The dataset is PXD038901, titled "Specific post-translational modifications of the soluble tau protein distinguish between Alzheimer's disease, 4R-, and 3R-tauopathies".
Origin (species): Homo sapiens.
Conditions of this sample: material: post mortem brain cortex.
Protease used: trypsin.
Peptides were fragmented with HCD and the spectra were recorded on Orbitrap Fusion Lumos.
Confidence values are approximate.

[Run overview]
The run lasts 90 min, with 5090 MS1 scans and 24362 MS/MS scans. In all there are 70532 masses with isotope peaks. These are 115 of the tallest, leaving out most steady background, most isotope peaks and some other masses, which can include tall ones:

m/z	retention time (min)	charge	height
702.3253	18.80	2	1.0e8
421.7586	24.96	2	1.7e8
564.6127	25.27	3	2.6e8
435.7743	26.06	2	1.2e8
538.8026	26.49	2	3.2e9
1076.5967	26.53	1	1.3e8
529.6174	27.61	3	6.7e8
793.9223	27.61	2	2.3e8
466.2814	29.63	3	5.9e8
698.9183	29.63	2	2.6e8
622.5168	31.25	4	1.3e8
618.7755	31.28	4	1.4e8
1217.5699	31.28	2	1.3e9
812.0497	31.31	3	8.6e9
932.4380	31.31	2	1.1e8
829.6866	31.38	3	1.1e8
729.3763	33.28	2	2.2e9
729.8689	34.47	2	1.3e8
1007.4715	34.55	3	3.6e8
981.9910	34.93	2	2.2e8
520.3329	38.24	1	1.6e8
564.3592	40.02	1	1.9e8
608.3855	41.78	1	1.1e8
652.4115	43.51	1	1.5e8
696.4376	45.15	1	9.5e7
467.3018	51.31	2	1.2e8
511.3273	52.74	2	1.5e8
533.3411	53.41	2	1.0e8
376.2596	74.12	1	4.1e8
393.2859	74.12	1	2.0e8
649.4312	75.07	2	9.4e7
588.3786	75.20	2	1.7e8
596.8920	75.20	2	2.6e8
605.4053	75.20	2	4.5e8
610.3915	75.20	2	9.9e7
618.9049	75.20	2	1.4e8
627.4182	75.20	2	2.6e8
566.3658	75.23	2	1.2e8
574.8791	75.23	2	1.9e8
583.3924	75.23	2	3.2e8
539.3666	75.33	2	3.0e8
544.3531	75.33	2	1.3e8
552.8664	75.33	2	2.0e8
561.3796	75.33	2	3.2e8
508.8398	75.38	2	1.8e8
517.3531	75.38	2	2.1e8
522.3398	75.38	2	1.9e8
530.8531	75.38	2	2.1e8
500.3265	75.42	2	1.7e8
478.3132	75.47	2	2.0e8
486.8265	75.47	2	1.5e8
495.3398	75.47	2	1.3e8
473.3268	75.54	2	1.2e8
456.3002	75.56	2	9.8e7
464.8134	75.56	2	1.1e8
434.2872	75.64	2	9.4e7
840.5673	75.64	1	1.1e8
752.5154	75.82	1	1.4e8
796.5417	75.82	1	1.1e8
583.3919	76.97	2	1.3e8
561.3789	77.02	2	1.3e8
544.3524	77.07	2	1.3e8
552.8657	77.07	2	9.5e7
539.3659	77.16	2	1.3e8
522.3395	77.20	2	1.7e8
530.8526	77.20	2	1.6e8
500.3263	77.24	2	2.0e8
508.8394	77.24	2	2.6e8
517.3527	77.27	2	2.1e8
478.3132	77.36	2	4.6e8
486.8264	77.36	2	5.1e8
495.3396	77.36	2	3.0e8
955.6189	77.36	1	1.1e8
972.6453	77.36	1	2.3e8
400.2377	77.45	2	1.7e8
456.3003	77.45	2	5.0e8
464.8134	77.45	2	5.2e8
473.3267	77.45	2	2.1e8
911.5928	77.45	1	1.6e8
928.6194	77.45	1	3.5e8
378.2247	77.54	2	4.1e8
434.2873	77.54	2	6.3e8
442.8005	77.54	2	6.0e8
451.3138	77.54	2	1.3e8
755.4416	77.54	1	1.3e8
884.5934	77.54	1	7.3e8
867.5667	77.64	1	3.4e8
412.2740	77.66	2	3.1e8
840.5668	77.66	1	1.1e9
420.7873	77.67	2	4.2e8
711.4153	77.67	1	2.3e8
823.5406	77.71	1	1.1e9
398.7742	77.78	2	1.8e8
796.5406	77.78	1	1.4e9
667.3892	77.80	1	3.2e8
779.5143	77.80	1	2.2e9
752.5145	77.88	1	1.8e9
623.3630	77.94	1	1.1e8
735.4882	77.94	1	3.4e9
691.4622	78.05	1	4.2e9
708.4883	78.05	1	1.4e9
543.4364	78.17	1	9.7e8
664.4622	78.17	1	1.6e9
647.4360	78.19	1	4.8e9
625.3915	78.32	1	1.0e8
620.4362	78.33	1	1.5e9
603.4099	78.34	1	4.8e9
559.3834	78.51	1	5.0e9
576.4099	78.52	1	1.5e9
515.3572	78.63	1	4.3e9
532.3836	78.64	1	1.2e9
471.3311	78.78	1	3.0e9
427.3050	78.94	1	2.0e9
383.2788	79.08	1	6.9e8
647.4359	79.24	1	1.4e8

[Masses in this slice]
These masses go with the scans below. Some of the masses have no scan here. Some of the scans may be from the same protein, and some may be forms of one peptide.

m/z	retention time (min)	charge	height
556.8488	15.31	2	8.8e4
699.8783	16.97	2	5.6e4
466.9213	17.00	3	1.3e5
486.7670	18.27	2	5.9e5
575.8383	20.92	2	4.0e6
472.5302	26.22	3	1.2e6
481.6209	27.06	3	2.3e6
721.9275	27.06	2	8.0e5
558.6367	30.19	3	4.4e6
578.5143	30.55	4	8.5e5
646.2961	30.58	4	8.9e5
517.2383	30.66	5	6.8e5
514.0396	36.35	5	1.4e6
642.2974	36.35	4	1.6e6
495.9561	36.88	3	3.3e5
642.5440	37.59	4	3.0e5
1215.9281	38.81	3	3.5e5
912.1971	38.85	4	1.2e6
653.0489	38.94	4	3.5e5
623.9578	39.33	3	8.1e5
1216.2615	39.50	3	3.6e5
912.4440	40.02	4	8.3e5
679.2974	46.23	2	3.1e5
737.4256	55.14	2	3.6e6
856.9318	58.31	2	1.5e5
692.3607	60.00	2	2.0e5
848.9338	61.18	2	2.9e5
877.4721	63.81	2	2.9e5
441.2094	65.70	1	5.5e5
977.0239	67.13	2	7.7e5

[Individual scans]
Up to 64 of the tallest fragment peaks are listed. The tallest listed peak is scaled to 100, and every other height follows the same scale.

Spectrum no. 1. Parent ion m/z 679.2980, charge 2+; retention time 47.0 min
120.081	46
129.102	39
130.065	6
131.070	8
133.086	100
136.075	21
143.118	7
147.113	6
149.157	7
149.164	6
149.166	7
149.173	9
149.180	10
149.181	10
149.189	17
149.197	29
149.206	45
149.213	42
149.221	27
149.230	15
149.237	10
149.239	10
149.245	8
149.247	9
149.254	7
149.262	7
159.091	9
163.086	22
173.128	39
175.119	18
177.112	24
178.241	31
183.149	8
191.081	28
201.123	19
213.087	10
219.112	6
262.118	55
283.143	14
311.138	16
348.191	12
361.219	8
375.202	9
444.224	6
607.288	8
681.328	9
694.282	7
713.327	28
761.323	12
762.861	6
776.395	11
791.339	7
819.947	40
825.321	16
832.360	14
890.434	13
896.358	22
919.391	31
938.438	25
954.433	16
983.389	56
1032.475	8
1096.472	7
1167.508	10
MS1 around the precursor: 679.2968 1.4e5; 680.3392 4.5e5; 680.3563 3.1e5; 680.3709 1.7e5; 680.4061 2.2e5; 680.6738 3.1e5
Proposed peptide: [+43.0058]-FALSAMDM[+15.9949]EQR (prob. 0.85)
Identified fragments: 175.12 is y1, 694.28 is y5, 825.32 is y6, 896.36 is y7, 983.39 is y8, 1096.47 is y9, 1167.51 is y10, 191.08 is b1, 262.12 is b2, 375.20 is b3, 832.36 is y7-CH4SO, 919.39 is y8-CH4SO, 1032.48 is y9-CH4SO, 444.22 is b4-H2O, 761.32 is b7-H2O, 163.09 is a1, 120.08 is Imm-F

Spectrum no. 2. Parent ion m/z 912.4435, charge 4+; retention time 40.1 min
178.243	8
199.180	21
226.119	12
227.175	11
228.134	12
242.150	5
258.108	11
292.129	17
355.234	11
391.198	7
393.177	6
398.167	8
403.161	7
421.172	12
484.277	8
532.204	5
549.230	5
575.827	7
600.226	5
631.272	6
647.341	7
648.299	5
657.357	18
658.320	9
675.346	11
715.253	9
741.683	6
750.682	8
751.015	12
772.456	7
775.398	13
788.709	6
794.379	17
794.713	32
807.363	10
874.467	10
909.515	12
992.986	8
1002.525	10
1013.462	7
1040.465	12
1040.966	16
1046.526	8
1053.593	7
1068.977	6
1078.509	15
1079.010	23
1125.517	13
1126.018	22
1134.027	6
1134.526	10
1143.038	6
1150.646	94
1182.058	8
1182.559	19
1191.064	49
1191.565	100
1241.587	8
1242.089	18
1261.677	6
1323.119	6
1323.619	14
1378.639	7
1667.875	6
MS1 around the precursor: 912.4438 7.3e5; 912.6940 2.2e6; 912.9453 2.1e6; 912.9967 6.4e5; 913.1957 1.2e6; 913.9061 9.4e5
Proposed peptide: ILQEYQVQYTPQGDSDN[+0.9840]GKENQTVHKNLDGLL as its M+1 isotope (prob. 0.65); or ILQEYQVQYTPQGDSDNGKEN[+0.9840]QTVHKNLDGLL as its M+1 isotope (prob. 0.15)
Identified fragments (top candidate): 772.46 is y7, 909.52 is y8, 227.18 is b2, 355.23 is b3, 484.28 is b4, 647.34 is b5, 775.40 is b6, 874.47 is b7, 1002.53 is b8, 1134.53 is b30³⁺, 1182.06 is y22-NH3²⁺, 199.18 is a2, 1182.56 is y22-NH3²⁺ iso1

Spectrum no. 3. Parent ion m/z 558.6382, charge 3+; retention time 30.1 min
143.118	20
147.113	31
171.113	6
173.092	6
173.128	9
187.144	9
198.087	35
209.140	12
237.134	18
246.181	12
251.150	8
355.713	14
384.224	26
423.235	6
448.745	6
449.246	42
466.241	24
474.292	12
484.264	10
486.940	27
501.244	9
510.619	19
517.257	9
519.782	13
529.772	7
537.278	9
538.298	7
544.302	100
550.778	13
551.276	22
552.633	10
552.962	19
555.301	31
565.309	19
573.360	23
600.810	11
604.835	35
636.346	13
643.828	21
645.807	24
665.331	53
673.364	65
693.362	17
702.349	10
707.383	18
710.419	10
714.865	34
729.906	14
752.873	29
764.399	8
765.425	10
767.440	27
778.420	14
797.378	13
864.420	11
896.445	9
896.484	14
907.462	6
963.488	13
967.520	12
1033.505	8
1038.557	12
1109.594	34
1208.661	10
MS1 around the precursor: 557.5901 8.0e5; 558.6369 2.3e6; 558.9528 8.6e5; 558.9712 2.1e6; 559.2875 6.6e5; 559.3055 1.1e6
Proposed peptide: [+43.0058]-TALHVAAAEGHVEVVK (prob. 0.85)
Identified fragments: 147.11 is y1, 246.18 is y2, 173.13 is y3²⁺, 474.29 is y4, 573.36 is y5, 710.42 is y6, 355.71 is y6²⁺, 767.44 is y7, 384.22 is y7²⁺, 896.48 is y8, 448.75 is y8²⁺, 967.52 is y9, 484.26 is y9²⁺, 1038.56 is y10, 519.78 is y10²⁺, 1109.59 is y11, 555.30 is y11²⁺, 1208.66 is y12, 604.84 is y12²⁺, 673.36 is y13²⁺, 449.25 is y13³⁺, 729.91 is y14²⁺, 486.94 is y14³⁺, 765.43 is y15²⁺, 510.62 is y15³⁺, 466.24 is b4, 565.31 is b5, 636.35 is b6, 707.38 is b7, 778.42 is b8, 907.46 is b9, 551.28 is b11²⁺, 600.81 is b12²⁺, 665.33 is b13²⁺, 714.87 is b14²⁺, 764.40 is b15²⁺, 198.09 is b2-H2O, 552.63 is precursor-H2O³⁺, 552.96 is precursor-NH3³⁺, 143.12 is internal VA-CO, 171.11 is internal VA, 209.14 is internal HV-CO, 237.13 is internal HV, 251.15 is internal LH

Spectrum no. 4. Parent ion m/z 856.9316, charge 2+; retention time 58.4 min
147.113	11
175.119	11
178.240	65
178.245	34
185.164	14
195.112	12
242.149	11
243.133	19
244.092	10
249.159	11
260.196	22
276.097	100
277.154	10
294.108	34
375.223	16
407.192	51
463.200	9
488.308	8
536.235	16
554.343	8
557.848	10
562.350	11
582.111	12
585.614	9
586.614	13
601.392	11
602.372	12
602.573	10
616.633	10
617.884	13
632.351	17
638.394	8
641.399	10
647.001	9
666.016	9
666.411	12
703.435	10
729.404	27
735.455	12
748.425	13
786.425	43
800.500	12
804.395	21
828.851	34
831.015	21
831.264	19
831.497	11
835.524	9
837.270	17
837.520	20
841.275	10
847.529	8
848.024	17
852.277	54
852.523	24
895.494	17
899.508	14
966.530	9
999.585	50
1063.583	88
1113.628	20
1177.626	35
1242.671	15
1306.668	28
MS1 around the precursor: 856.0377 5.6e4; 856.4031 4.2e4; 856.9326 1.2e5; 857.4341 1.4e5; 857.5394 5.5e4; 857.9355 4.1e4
Proposed peptide: [+43.0058]-SYLENPAFM[+15.9949]LLDLK (prob. 0.90)
Identified fragments: 147.11 is y1, 260.20 is y2, 375.22 is y3, 488.31 is y4, 601.39 is y5, 748.43 is y6, 895.49 is y7, 966.53 is y8, 1063.58 is y9, 1177.63 is y10, 1306.67 is y11, 294.11 is b2, 407.19 is b3, 536.24 is b4, 831.50 is y7-CH4SO, 999.59 is y9-CH4SO, 1113.63 is y10-CH4SO, 1242.67 is y11-CH4SO, 276.10 is b2-H2O, 463.20 is internal PAFM[+15.9949]

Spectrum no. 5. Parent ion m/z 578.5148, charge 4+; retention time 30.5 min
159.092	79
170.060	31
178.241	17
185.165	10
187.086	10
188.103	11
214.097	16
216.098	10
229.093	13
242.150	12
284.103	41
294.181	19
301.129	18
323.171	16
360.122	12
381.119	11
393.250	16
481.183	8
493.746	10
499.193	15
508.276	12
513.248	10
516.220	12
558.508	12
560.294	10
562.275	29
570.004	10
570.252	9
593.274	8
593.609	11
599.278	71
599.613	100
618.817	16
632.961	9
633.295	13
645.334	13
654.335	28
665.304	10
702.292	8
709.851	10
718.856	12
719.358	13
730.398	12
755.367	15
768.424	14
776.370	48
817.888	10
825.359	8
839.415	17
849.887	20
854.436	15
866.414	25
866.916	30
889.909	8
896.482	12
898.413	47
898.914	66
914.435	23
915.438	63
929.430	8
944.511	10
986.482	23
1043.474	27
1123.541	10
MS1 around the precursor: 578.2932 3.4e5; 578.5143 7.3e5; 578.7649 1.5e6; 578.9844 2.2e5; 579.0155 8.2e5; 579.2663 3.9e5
Proposed peptide: WNNTPM[+15.9949]DEALHFGHHDVFK (prob. 0.99)
Identified fragments: 294.18 is y2, 393.25 is y3, 508.28 is y4, 645.33 is y5, 323.17 is y5²⁺, 839.42 is y7, 986.48 is y8, 493.75 is y8²⁺, 1123.54 is y9, 562.28 is y9²⁺, 618.82 is y10²⁺, 654.34 is y11²⁺, 718.86 is y12²⁺, 776.37 is y13²⁺, 849.89 is y14²⁺, 898.41 is y15²⁺, 599.28 is y15³⁺, 632.96 is y16³⁺, 301.13 is b2, 516.22 is b4, 709.85 is y12-H2O²⁺, 817.89 is y14-CH4SO²⁺, 866.41 is y15-CH4SO²⁺, 889.91 is y15-NH3²⁺, 284.10 is b2-NH3, 499.19 is b4-NH3, 188.10 is internal NT-CO, 216.10 is internal NT, 229.09 is internal NN, 360.12 is internal PM[+15.9949]D, 159.09 is Imm-W, 599.61 is y15³⁺ iso1, 633.30 is y16³⁺ iso1, 719.36 is y12²⁺ iso1, 866.92 is y15-CH4SO²⁺ iso1, 898.91 is y15²⁺ iso1

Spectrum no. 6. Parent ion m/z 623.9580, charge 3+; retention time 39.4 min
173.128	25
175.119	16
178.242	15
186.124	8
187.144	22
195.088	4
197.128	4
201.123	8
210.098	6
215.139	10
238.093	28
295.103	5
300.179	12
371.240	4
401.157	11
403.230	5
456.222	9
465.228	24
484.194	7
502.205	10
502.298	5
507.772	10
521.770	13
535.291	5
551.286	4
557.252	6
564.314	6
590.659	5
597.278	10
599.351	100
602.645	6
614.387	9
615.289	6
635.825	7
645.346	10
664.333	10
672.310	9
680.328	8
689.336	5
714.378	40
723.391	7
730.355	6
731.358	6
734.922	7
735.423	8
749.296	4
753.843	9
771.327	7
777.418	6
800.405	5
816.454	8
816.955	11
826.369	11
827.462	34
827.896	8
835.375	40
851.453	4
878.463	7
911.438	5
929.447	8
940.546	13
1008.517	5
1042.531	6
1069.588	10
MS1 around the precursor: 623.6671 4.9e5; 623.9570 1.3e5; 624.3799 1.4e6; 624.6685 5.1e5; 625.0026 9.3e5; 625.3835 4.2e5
Proposed peptide: SIYGEKFEDENFILK with a calcium ion in place of two protons (+37.947 Da); the site is not settled (prob. 0.40)
Identified fragments: 187.14 is y3²⁺, 878.46 is y7, 753.84 is y12²⁺, 835.38 is y13²⁺, 557.25 is y13³⁺, 201.12 is b2, 749.30 is b12²⁺, 826.37 is y13-H2O²⁺, 173.13 is a2

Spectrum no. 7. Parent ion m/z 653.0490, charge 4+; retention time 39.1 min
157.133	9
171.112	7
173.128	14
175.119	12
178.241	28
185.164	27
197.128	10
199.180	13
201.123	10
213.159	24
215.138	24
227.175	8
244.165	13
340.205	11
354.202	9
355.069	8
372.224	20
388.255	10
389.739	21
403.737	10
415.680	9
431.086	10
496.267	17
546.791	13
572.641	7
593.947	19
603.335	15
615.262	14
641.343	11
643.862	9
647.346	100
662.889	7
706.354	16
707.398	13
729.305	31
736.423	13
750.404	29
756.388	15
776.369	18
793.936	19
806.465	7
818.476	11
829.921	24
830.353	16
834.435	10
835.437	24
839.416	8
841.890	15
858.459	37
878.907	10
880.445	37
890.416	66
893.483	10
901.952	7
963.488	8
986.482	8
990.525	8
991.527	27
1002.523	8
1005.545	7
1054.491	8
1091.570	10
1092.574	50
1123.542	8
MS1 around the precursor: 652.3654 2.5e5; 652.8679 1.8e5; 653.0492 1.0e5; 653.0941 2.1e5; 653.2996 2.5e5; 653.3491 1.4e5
Proposed peptide: [+43.0058]-DRWNNTPMDEALHFGHHDVFK (prob. 0.25)
Identified fragments: 197.13 is y3²⁺, 839.42 is y7, 986.48 is y8, 1123.54 is y9, 776.37 is y13²⁺, 841.89 is y14²⁺, 890.42 is y15²⁺, 593.95 is y15³⁺, 615.26 is b4, 729.31 is b5, 830.35 is b6, 415.68 is b6²⁺

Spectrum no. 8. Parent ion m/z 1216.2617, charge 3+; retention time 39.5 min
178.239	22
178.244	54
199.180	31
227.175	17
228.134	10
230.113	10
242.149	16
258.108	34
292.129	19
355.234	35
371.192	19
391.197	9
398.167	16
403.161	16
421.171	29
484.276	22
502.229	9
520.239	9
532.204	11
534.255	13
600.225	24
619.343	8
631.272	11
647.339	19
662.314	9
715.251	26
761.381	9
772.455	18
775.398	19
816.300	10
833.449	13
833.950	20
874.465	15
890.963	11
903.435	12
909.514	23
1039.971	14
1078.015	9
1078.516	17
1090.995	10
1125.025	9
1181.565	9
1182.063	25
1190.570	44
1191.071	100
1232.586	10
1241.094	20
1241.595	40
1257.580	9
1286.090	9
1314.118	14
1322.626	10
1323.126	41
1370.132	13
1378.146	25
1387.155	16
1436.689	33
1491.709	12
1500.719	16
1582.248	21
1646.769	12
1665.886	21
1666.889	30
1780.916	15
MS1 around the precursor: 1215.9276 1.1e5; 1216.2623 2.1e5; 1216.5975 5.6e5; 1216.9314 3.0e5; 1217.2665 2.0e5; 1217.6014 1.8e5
Proposed peptide: ILQEYQVQYTPQGDSDN[+0.9840]GKENQTVHKNLDGLL as its M+1 isotope (prob. 0.85)
Identified fragments: 772.46 is y7, 909.51 is y8, 619.34 is y11²⁺, 1665.89 is y15, 833.45 is y15²⁺, 1780.92 is y16, 890.96 is y16²⁺, 1078.02 is y20²⁺, 1190.57 is y22²⁺, 1241.09 is y23²⁺, 1322.63 is y24²⁺, 227.18 is b2, 355.23 is b3, 484.28 is b4, 647.34 is b5, 775.40 is b6, 874.47 is b7, 1181.57 is y22-H2O²⁺, 1182.06 is y22-NH3²⁺, 1232.59 is y23-NH3²⁺, 1314.12 is y24-NH3²⁺, 1378.15 is y25-NH3²⁺, 1491.71 is y27-NH3²⁺, 1646.77 is b14-NH3, 199.18 is a2, 371.19 is internal LQE, 391.20 is internal YQV, 398.17 is internal PQGD, 403.16 is internal QEY-H2O, 421.17 is internal QEY, 520.24 is internal EYQV, 534.26 is internal LQEY, 600.23 is internal PQGDSD, 833.95 is y15²⁺ iso1, 1078.52 is y20²⁺ iso1, 1191.07 is y22²⁺ iso1, 1241.60 is y23²⁺ iso1, 1323.13 is y24²⁺ iso1, 1666.89 is y15 iso1

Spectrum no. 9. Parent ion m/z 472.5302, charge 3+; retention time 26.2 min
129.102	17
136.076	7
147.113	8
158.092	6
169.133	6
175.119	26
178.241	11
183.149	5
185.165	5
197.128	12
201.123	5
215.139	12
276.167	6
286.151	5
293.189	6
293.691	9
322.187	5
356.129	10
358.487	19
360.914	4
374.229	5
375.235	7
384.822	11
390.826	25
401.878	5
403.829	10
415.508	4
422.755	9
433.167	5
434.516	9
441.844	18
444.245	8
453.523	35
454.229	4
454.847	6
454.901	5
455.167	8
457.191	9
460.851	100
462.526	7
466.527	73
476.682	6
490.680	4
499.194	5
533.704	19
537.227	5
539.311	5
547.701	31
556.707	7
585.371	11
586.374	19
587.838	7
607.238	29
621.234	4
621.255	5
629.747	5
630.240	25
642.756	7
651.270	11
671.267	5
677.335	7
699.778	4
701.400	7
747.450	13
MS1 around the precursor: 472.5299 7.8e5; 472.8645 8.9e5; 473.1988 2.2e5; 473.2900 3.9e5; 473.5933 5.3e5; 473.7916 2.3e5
Proposed peptide: unassigned

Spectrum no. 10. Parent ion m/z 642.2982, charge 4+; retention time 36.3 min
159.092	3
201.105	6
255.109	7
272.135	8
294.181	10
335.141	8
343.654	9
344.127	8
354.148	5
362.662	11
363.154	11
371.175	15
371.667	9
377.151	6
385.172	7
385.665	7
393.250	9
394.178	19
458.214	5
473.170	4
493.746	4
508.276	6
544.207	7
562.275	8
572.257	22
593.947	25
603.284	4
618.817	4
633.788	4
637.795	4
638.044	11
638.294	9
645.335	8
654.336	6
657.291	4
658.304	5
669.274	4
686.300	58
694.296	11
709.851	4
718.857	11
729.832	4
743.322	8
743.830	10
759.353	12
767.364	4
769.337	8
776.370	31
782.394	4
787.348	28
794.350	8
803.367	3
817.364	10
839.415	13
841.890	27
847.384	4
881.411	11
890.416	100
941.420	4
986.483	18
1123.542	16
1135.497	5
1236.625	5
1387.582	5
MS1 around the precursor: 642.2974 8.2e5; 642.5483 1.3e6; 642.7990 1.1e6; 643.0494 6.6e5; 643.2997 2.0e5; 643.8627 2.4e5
Compared with scan 5, the neutral mass is about 255.13 Da heavier. Shared peaks include that scan's y8, y8²⁺, y9, y9²⁺, y10²⁺, y11²⁺, y12²⁺ and y13²⁺.
Proposed peptide: DRWNNTPMDEALHFGHHDVFK (prob. 0.99)
Identified fragments: 294.18 is y2, 393.25 is y3, 508.28 is y4, 645.34 is y5, 782.39 is y6, 839.42 is y7, 986.48 is y8, 493.75 is y8²⁺, 1123.54 is y9, 562.28 is y9²⁺, 1236.63 is y10, 618.82 is y10²⁺, 654.34 is y11²⁺, 718.86 is y12²⁺, 776.37 is y13²⁺, 841.89 is y14²⁺, 890.42 is y15²⁺, 593.95 is y15³⁺, 272.14 is b2, 458.21 is b3, 572.26 is b4, 686.30 is b5, 343.65 is b5²⁺, 787.35 is b6, 394.18 is b6²⁺, 709.85 is y12-H2O²⁺, 767.36 is y13-H2O²⁺, 881.41 is y15-H2O²⁺, 255.11 is b2-NH3, 669.27 is b5-NH3, 335.14 is b5-NH3²⁺, 769.34 is b6-H2O, 385.17 is b6-H2O²⁺, 385.67 is b6-NH3²⁺, 658.30 is a5, 759.35 is a6, 637.80 is precursor-H2O⁴⁺, 638.04 is precursor-NH3⁴⁺, 344.13 is internal PMD, 473.17 is internal PMDE, 544.21 is internal PMDEA, 657.29 is internal PMDEAL, 159.09 is Imm-W, 638.29 is precursor-NH3⁴⁺ iso1

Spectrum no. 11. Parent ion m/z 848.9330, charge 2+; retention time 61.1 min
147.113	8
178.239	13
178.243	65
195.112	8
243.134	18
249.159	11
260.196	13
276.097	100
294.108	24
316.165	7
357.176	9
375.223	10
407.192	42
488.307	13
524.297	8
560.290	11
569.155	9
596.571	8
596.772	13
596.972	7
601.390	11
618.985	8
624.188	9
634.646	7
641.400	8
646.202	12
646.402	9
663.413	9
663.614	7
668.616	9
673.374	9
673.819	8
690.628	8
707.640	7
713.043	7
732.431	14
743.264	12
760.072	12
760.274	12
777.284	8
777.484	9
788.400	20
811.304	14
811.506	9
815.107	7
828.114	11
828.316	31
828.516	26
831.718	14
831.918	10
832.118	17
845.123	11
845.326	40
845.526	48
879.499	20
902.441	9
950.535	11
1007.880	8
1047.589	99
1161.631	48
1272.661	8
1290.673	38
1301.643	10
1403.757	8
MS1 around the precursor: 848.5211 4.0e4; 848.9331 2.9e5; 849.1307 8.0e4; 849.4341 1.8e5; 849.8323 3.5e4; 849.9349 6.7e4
Relative to scan 4, the neutral mass is about 16.00 Da lighter. The peaks in common include scan 4's b2, b3, y1, y2, y3, y4 and y5. Moved by the same mass: that scan's y6 to 732.43, y7 to 879.50, y8 to 950.54, y9 to 1047.59, y10 to 1161.63.
Proposed peptide: [+43.0058]-SYLENPAFMLLDLK (prob. 0.90)
Identified fragments: 147.11 is y1, 260.20 is y2, 375.22 is y3, 488.31 is y4, 601.39 is y5, 732.43 is y6, 879.50 is y7, 950.54 is y8, 1047.59 is y9, 524.30 is y9²⁺, 1161.63 is y10, 1290.67 is y11, 1403.76 is y12, 294.11 is b2, 407.19 is b3, 1272.66 is y11-H2O, 276.10 is b2-H2O, 243.13 is internal LE, 316.17 is internal PAF, 357.18 is internal LEN, 560.29 is internal PAFML, 673.37 is internal PAFMLL

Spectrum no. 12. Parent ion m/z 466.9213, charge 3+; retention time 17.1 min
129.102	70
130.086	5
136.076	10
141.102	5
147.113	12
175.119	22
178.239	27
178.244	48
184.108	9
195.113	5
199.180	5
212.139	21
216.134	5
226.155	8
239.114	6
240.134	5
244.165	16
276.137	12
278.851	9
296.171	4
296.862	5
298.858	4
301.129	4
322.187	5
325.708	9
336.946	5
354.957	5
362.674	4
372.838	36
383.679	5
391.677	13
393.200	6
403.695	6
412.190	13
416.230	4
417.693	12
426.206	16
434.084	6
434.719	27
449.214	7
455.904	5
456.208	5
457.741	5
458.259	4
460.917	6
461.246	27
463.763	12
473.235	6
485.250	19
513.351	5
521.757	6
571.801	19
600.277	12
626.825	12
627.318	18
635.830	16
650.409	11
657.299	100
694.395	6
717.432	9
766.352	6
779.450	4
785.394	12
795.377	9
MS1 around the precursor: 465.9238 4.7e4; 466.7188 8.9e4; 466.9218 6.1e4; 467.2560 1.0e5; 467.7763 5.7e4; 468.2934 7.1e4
Proposed peptide: KQTDFEHRIPK (prob. 0.99)
Identified fragments: 147.11 is y1, 244.17 is y2, 513.35 is y4, 650.41 is y5, 325.71 is y5²⁺, 779.45 is y6, 463.76 is y7²⁺, 571.80 is y9²⁺, 635.83 is y10²⁺, 473.24 is b4, 521.76 is b8²⁺, 626.83 is b10²⁺, 129.10 is y1-H2O, 130.09 is y1-NH3, 226.16 is y2-H2O, 627.32 is y10-NH3²⁺, 240.13 is b2-NH3, 456.21 is b4-NH3, 460.92 is precursor-H2O³⁺, 461.25 is precursor-NH3³⁺

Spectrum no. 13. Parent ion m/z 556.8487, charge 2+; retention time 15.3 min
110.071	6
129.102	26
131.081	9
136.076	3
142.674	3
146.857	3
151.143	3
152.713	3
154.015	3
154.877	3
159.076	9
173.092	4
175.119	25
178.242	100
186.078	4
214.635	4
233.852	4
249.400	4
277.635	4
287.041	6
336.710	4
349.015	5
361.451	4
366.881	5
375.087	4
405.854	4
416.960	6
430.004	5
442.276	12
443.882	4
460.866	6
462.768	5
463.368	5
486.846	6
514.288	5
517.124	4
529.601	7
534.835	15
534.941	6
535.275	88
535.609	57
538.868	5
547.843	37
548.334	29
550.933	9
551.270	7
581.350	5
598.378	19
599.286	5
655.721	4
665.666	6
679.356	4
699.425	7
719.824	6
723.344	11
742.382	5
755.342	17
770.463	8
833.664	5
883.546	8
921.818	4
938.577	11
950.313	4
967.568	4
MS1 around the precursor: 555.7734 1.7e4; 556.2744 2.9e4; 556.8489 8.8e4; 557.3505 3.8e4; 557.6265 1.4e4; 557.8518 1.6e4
Proposed peptide: KTLATPAVRR (prob. 0.99)
Identified fragments: 175.12 is y1, 598.38 is y5, 699.43 is y6, 770.46 is y7, 883.55 is y8, 442.28 is y8²⁺, 938.58 is b9, 581.35 is y5-NH3, 967.57 is y9-NH3, 547.84 is precursor-H2O²⁺, 548.33 is precursor-NH3²⁺

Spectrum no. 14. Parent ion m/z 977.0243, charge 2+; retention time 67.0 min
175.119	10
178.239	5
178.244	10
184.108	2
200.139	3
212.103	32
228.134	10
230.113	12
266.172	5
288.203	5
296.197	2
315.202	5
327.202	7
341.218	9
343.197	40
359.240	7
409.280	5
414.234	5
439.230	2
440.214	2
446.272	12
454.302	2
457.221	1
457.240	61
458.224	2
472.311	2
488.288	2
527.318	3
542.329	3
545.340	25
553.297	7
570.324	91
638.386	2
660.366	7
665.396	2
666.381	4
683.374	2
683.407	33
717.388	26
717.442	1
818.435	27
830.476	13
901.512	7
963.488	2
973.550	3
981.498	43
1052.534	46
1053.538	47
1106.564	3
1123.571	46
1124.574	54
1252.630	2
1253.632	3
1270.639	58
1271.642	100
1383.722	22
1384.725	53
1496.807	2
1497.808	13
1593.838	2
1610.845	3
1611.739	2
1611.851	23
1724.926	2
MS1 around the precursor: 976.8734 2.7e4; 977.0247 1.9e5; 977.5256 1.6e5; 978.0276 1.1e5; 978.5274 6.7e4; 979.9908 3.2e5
Proposed peptide: [+43.0058]-SVINLLFAAYTGDVSALR (prob. 0.85)
Identified fragments: 175.12 is y1, 288.20 is y2, 359.24 is y3, 446.27 is y4, 545.34 is y5, 660.37 is y6, 717.39 is y7, 818.44 is y8, 981.50 is y9, 1052.53 is y10, 1123.57 is y11, 1270.64 is y12, 1383.72 is y13, 1496.81 is y14, 1610.85 is y15, 230.11 is b2, 343.20 is b3, 457.24 is b4, 570.32 is b5, 683.41 is b6, 830.48 is b7, 901.51 is b8, 963.49 is y9-H2O, 1252.63 is y12-H2O, 1593.84 is y15-NH3, 212.10 is b2-H2O, 439.23 is b4-H2O, 440.21 is b4-NH3, 553.30 is b5-NH3, 665.40 is b6-H2O, 666.38 is b6-NH3, 315.20 is a3, 542.33 is a5, 200.14 is internal IN-CO, 228.13 is internal IN, 327.20 is internal VIN, 341.22 is internal INL, 454.30 is internal INLL, 488.29 is internal NLLF, 1053.54 is y10 iso1, 1124.57 is y11 iso1

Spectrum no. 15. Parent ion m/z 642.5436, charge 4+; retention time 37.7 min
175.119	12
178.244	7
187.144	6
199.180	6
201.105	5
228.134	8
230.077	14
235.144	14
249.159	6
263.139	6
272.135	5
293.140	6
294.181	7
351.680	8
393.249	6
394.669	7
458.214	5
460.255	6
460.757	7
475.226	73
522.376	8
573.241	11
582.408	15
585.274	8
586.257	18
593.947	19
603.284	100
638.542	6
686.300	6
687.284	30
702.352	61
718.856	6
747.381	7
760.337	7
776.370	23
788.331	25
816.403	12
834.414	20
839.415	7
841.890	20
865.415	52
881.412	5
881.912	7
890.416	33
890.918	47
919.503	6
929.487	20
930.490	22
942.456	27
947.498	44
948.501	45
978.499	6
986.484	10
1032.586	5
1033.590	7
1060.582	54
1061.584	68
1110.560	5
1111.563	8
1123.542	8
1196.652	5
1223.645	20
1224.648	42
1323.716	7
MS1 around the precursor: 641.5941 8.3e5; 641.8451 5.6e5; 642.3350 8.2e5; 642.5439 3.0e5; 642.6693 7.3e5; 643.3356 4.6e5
Against scan 10, the neutral mass is about 0.98 Da heavier. Shared peaks include scan 10's y7, y8, y9, y12²⁺, y13²⁺, y14²⁺, y15²⁺ and y15³⁺. Moved by the same mass, divided by the ion's charge: that scan's b4 to 573.24, b5 to 687.28, b6 to 788.33, b6²⁺ to 394.67.
Proposed peptide: DRWN[+0.9840]NTPMDEALHFGHHDVFK (prob. 0.90); or DRWNN[+0.9840]TPMDEALHFGHHDVFK (prob. 0.05)
Identified fragments (top candidate): 294.18 is y2, 393.25 is y3, 839.42 is y7, 986.48 is y8, 1123.54 is y9, 718.86 is y12²⁺, 776.37 is y13²⁺, 841.89 is y14²⁺, 890.42 is y15²⁺, 593.95 is y15³⁺, 272.14 is b2, 458.21 is b3, 573.24 is b4, 687.28 is b5, 788.33 is b6, 394.67 is b6²⁺, 881.41 is y15-H2O²⁺, 760.34 is a6, 881.91 is y15-H2O²⁺ iso1, 890.92 is y15²⁺ iso1

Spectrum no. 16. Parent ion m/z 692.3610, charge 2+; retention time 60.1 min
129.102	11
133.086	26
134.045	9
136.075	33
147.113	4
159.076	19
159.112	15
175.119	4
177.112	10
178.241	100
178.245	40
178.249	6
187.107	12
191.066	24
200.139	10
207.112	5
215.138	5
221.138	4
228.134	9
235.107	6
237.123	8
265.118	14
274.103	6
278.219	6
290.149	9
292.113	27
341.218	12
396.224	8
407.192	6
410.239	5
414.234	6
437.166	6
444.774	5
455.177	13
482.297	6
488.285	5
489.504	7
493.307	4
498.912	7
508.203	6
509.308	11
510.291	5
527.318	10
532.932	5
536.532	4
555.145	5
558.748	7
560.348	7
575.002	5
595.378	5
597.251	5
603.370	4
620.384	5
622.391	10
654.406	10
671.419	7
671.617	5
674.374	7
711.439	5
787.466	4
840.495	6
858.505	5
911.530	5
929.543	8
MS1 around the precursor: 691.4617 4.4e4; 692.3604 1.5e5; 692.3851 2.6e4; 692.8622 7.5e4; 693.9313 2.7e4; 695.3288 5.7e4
Proposed peptide: SVINLLFAAYTGD (prob. 0.99)
Identified fragments: 134.05 is y1, 191.07 is y2, 292.11 is y3, 455.18 is y4, 597.25 is y6, 187.11 is b2, 414.23 is b4, 527.32 is b5, 787.47 is b7, 858.51 is b8, 929.54 is b9, 274.10 is y3-H2O, 437.17 is y4-H2O, 508.20 is y5-H2O, 396.22 is b4-H2O, 509.31 is b5-H2O, 510.29 is b5-NH3, 622.39 is b6-H2O, 840.50 is b8-H2O, 911.53 is b9-H2O, 159.11 is a2, 290.15 is internal FAA, 341.22 is internal INL, 407.19 is internal AAYT, 488.29 is internal NLLF, 136.08 is Imm-Y

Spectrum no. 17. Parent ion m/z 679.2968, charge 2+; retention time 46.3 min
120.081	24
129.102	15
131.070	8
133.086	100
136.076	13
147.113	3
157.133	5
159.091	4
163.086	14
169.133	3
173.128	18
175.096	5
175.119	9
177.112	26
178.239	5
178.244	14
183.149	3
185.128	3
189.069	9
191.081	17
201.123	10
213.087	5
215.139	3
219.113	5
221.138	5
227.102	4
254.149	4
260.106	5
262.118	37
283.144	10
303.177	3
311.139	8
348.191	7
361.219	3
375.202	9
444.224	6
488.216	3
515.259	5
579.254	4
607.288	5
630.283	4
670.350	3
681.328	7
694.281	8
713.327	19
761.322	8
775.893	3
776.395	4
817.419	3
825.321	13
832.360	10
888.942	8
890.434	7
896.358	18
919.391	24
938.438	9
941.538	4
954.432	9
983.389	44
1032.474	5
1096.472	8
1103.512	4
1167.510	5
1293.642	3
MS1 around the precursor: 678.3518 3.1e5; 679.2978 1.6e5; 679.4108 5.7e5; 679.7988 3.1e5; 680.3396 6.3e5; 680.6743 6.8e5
Same precursor as scan 1. Shared peaks include scan 1's b3, y1, y5, y6, y7, y8, y9 and y10.
Proposed peptide: [+43.0058]-FALSAMDM[+15.9949]EQR (prob. 0.90)
Identified fragments: 175.12 is y1, 303.18 is y2, 579.25 is y4, 694.28 is y5, 825.32 is y6, 896.36 is y7, 983.39 is y8, 1096.47 is y9, 1167.51 is y10, 191.08 is b1, 262.12 is b2, 375.20 is b3, 630.28 is y5-CH4SO, 832.36 is y7-CH4SO, 919.39 is y8-CH4SO, 1032.47 is y9-CH4SO, 1103.51 is y10-CH4SO, 444.22 is b4-H2O, 515.26 is b5-H2O, 761.32 is b7-H2O, 163.09 is a1, 120.08 is Imm-F

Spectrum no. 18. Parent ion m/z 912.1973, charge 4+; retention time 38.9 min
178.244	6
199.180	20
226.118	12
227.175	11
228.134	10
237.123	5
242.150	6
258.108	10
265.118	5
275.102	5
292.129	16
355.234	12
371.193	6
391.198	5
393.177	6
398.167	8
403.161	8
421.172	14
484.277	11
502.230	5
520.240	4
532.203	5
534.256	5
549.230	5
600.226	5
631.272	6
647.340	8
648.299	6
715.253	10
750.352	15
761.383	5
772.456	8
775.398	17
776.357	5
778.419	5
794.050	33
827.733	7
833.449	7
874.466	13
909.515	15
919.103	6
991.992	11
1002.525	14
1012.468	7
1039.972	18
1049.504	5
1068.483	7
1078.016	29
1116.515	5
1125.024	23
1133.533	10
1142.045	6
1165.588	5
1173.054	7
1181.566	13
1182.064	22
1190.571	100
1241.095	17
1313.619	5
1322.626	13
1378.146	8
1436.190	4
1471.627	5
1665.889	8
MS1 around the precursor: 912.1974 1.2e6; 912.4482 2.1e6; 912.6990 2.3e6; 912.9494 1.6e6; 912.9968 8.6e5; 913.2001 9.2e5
Proposed peptide: ILQEYQVQYTPQGDSDN[+0.9840]GKENQTVHKNLDGLL (prob. 0.95)
Identified fragments: 772.46 is y7, 909.52 is y8, 1665.89 is y15, 833.45 is y15²⁺, 991.99 is y18²⁺, 1049.50 is y19²⁺, 1078.02 is y20²⁺, 1142.05 is y21²⁺, 1190.57 is y22²⁺, 794.05 is y22³⁺, 1241.10 is y23²⁺, 827.73 is y23³⁺, 1322.63 is y24²⁺, 1436.19 is y26²⁺, 227.18 is b2, 355.23 is b3, 484.28 is b4, 647.34 is b5, 775.40 is b6, 874.47 is b7, 1002.53 is b8, 1165.59 is b9, 1133.53 is y21-NH3²⁺, 1181.57 is y22-H2O²⁺, 1182.06 is y22-NH3²⁺, 1313.62 is y24-H2O²⁺, 1378.15 is y25-NH3²⁺, 199.18 is a2, 226.12 is internal PQ, 228.13 is internal QV, 237.12 is internal YT-CO, 242.15 is internal LQ, 258.11 is internal QE, 265.12 is internal YT, 292.13 is internal YQ, 371.19 is internal LQE, 391.20 is internal YQV, 393.18 is internal QYT, 398.17 is internal PQGD, 403.16 is internal QEY-H2O, 421.17 is internal QEY, 520.24 is internal EYQV, 534.26 is internal LQEY, 549.23 is internal QEYQ, 600.23 is internal PQGDSD

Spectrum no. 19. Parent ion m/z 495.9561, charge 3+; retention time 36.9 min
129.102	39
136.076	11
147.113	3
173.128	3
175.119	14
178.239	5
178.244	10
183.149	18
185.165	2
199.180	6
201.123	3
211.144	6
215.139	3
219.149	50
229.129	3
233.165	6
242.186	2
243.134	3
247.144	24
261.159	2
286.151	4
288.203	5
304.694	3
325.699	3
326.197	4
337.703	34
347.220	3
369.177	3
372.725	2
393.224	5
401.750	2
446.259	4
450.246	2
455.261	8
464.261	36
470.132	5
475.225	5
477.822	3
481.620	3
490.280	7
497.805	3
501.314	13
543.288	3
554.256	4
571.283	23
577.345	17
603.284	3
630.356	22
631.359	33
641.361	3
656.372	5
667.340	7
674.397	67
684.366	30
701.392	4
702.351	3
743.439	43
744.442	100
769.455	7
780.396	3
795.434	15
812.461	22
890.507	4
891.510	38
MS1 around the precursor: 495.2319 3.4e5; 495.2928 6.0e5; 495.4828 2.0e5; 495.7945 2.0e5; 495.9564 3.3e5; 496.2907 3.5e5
Proposed peptide: [+43.0058]-LREELKPIAFAR (prob. 0.75)
Identified fragments: 175.12 is y1, 393.22 is y3, 464.26 is y4, 577.35 is y5, 674.40 is y6, 337.70 is y6²⁺, 401.75 is y7²⁺, 571.28 is b4, 684.37 is b5, 812.46 is b6, 455.26 is b7²⁺, 656.37 is b11²⁺, 229.13 is y2-NH3, 554.26 is b4-NH3, 667.34 is b5-NH3, 795.43 is b6-NH3, 891.51 is b7-H2O, 446.26 is b7-H2O²⁺, 129.10 is a1, 543.29 is a4, 490.28 is precursor-NH3³⁺, 183.15 is internal PI-CO, 211.14 is internal PI, 215.14 is internal EL-CO, 242.19 is internal LK, 243.13 is internal EL, 286.15 is internal RE

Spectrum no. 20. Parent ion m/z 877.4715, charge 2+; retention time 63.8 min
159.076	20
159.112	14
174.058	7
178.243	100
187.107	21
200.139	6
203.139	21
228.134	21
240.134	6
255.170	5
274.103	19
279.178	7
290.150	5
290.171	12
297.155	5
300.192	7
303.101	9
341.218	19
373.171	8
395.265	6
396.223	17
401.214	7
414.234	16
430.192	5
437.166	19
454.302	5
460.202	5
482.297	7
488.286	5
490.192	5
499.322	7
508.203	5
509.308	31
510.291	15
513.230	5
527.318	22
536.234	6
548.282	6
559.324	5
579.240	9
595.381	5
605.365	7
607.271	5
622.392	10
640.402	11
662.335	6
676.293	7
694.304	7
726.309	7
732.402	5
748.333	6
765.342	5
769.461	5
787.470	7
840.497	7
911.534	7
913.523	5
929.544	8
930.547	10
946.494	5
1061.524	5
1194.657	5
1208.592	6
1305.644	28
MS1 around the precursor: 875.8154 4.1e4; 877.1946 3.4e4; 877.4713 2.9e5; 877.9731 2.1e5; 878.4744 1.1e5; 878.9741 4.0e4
Compared with scan 16, this peptide measures about 370.22 Da heavier. Shared peaks include that scan's b2, b4, b5, b7 and b9. Moved by the same mass: scan 16's y3 to 662.34 (y7 here).
Proposed peptide: SVINLLFAAYTGDVSAL (prob. 0.99)
Identified fragments: 203.14 is y2, 290.17 is y3, 662.34 is y7, 187.11 is b2, 300.19 is b3, 414.23 is b4, 527.32 is b5, 640.40 is b6, 787.47 is b7, 929.54 is b9, 396.22 is b4-H2O, 509.31 is b5-H2O, 510.29 is b5-NH3, 622.39 is b6-H2O, 769.46 is b7-H2O, 840.50 is b8-H2O, 911.53 is b9-H2O, 159.11 is a2, 499.32 is a5, 274.10 is internal TGD, 290.15 is internal FAA, 341.22 is internal INL, 373.17 is internal TGDV, 437.17 is internal YTGD, 454.30 is internal INLL, 488.29 is internal NLLF

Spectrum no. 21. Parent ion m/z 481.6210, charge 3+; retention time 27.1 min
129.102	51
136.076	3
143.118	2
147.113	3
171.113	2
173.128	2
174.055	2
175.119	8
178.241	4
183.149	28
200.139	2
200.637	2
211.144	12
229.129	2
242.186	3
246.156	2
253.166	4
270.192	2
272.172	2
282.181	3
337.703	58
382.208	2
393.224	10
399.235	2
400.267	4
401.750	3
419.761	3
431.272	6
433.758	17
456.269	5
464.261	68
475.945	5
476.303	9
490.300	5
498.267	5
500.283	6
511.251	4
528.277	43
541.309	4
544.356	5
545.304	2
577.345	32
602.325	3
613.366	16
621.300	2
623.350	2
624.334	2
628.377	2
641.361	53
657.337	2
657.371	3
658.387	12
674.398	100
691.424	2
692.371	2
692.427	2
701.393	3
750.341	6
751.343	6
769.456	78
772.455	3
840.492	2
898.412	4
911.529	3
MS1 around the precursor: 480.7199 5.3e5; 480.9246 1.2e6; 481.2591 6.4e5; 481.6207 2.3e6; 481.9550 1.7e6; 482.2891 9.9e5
Proposed peptide: LREELKPIAFAR (prob. 0.99)
Identified fragments: 175.12 is y1, 246.16 is y2, 393.22 is y3, 464.26 is y4, 577.35 is y5, 674.40 is y6, 337.70 is y6²⁺, 401.75 is y7²⁺, 270.19 is b2, 399.24 is b3, 528.28 is b4, 641.36 is b5, 769.46 is b6, 433.76 is b7²⁺, 490.30 is b8²⁺, 229.13 is y2-NH3, 657.37 is y6-NH3, 253.17 is b2-NH3, 382.21 is b3-NH3, 511.25 is b4-NH3, 623.35 is b5-H2O, 624.33 is b5-NH3, 500.28 is a4, 613.37 is a5, 475.95 is precursor-NH3³⁺, 183.15 is internal PI-CO, 211.14 is internal PI, 242.19 is internal LK, 282.18 is internal PIA
Probably co-isolated: STRFEEFLQRK [z=3] - 147.11 is y1, 431.27 is y3, 544.36 is y4, 621.30 is b5, 691.42 is y5, 750.34 is b6

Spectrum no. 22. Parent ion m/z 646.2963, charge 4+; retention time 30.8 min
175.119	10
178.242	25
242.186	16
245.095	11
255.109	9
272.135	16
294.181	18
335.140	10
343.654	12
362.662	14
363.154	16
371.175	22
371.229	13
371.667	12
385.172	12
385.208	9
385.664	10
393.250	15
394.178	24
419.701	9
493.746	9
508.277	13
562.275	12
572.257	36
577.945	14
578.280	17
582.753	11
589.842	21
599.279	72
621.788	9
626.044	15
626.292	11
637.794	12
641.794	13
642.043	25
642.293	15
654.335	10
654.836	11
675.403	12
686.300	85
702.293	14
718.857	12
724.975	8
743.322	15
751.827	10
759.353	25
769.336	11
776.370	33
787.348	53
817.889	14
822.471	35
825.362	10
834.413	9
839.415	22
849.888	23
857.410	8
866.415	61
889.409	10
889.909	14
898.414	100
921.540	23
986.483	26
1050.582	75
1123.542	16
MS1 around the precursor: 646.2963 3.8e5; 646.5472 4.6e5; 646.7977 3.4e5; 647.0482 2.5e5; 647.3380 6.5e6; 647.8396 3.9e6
Against scan 10, this peptide measures about 15.99 Da heavier. The peaks in common include scan 10's y7, y8, y8²⁺, y9, y9²⁺, y11²⁺, y12²⁺ and y13²⁺. Shifted by that mass, divided by the ion's charge: that scan's y14²⁺ to 849.89, y15²⁺ to 898.41, y15³⁺ to 599.28.
Proposed peptide: DRWNNTPM[+15.9949]DEALHFGHHDVFK (prob. 0.99)
Identified fragments: 294.18 is y2, 393.25 is y3, 508.28 is y4, 839.42 is y7, 986.48 is y8, 493.75 is y8²⁺, 1123.54 is y9, 562.28 is y9²⁺, 654.34 is y11²⁺, 718.86 is y12²⁺, 776.37 is y13²⁺, 849.89 is y14²⁺, 898.41 is y15²⁺, 599.28 is y15³⁺, 272.14 is b2, 572.26 is b4, 686.30 is b5, 343.65 is b5²⁺, 787.35 is b6, 394.18 is b6²⁺, 817.89 is y14-CH4SO²⁺, 866.42 is y15-CH4SO²⁺, 889.41 is y15-H2O²⁺, 889.91 is y15-NH3²⁺, 255.11 is b2-NH3, 335.14 is b5-NH3²⁺, 769.34 is b6-H2O, 385.17 is b6-H2O²⁺, 385.66 is b6-NH3²⁺, 759.35 is a6, 641.79 is precursor-H2O⁴⁺, 642.04 is precursor-NH3⁴⁺, 245.10 is internal PM[+15.9949], 642.29 is precursor-NH3⁴⁺ iso1, 654.84 is y11²⁺ iso1

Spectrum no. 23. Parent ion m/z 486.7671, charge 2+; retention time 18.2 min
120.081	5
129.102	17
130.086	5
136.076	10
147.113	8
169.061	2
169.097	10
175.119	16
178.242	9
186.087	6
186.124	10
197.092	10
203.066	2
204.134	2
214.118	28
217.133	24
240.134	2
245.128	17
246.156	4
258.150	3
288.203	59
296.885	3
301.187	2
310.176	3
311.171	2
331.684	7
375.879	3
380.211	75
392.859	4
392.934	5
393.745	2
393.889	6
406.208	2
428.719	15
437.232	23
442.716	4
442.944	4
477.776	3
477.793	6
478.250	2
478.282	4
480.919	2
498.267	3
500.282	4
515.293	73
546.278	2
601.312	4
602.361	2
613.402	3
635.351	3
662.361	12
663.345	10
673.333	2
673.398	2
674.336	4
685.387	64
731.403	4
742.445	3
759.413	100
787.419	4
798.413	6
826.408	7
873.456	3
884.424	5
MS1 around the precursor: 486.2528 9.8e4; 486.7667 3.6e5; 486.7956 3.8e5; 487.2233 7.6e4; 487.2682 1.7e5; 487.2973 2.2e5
Proposed peptide: VNPFPKDR (prob. 0.98)
Identified fragments: 175.12 is y1, 515.29 is y4, 258.15 is y4²⁺, 662.36 is y5, 331.68 is y5²⁺, 759.41 is y6, 380.21 is y6²⁺, 873.46 is y7, 437.23 is y7²⁺, 214.12 is b2, 311.17 is b3, 798.41 is b7, 498.27 is y4-NH3, 428.72 is y7-NH3²⁺, 197.09 is b2-NH3, 186.12 is a2, 478.25 is precursor-NH3²⁺, 217.13 is internal PF-CO, 245.13 is internal PF, 120.08 is Imm-F

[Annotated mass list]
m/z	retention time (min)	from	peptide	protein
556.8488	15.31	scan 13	KTLATPAVRR	DBT
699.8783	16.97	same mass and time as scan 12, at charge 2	KQTDFEHRIPK	PFKP
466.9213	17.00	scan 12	KQTDFEHRIPK	PFKP
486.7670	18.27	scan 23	VNPFPKDR	GLS
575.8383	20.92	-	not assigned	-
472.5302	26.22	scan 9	not assigned	-
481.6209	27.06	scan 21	LREELKPIAFAR	DBT
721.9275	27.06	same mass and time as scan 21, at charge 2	LREELKPIAFAR	DBT
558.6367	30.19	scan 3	[+43.0058]-TALHVAAAEGHVEVVK	GLS
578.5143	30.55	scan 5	WNNTPM[+15.9949]DEALHFGHHDVFK	GLS
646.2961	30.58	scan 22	DRWNNTPM[+15.9949]DEALHFGHHDVFK	GLS
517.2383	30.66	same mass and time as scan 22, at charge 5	DRWNNTPM[+15.9949]DEALHFGHHDVFK	GLS
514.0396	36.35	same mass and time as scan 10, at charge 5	DRWNNTPMDEALHFGHHDVFK	GLS
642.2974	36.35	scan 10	DRWNNTPMDEALHFGHHDVFK	GLS
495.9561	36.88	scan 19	[+43.0058]-LREELKPIAFAR (uncertain)	DBT, if the peptide is right
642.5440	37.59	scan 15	DRWN[+0.9840]NTPMDEALHFGHHDVFK (site uncertain)	GLS
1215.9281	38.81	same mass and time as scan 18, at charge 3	ILQEYQVQYTPQGDSDN[+0.9840]GKENQTVHKNLDGLL	GLS
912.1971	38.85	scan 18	ILQEYQVQYTPQGDSDN[+0.9840]GKENQTVHKNLDGLL	GLS
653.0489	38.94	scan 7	[+43.0058]-DRWNNTPMDEALHFGHHDVFK (only a guess)	GLS, if the peptide is right
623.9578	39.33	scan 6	SIYGEKFEDENFILK plus a calcium ion in place of two protons (+37.947 Da), site not determined (only a guess)	PPIA, if the peptide is right
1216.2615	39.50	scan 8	ILQEYQVQYTPQGDSDN[+0.9840]GKENQTVHKNLDGLL as its M+1 isotope	GLS
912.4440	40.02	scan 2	ILQEYQVQYTPQGDSDN[+0.9840]GKENQTVHKNLDGLL as its M+1 isotope (uncertain)	GLS, if the peptide is right
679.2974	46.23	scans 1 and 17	[+43.0058]-FALSAMDM[+15.9949]EQR	GLS
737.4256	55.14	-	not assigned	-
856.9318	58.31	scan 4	[+43.0058]-SYLENPAFM[+15.9949]LLDLK	DBT
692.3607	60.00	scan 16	SVINLLFAAYTGD	GLS
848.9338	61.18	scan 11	[+43.0058]-SYLENPAFMLLDLK	DBT
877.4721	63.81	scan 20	SVINLLFAAYTGDVSAL	GLS
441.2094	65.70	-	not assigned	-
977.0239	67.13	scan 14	[+43.0058]-SVINLLFAAYTGDVSALR	GLS

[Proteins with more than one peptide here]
- Scans 1, 3, 5, 8, 10, 14, 15, 16, 17, 18, 20, 22 and 23: 9 peptides of Glutaminase kidney isoform, mitochondrial (GLS, O94925). These scans cover residues 553-570, 572-582, 588-603 and 611-669 of its 669 residues. Scans 2 and 7 may belong here too.
- Scans 4, 11, 13 and 21: 3 peptides of Lipoamide acyltransferase component of branched-chain alpha-keto acid dehydrogenase complex, mitochondrial (DBT, P11182). These scans cover residues 170-179, 290-301 and 469-482 of its 482 residues. Scan 19 may belong here too.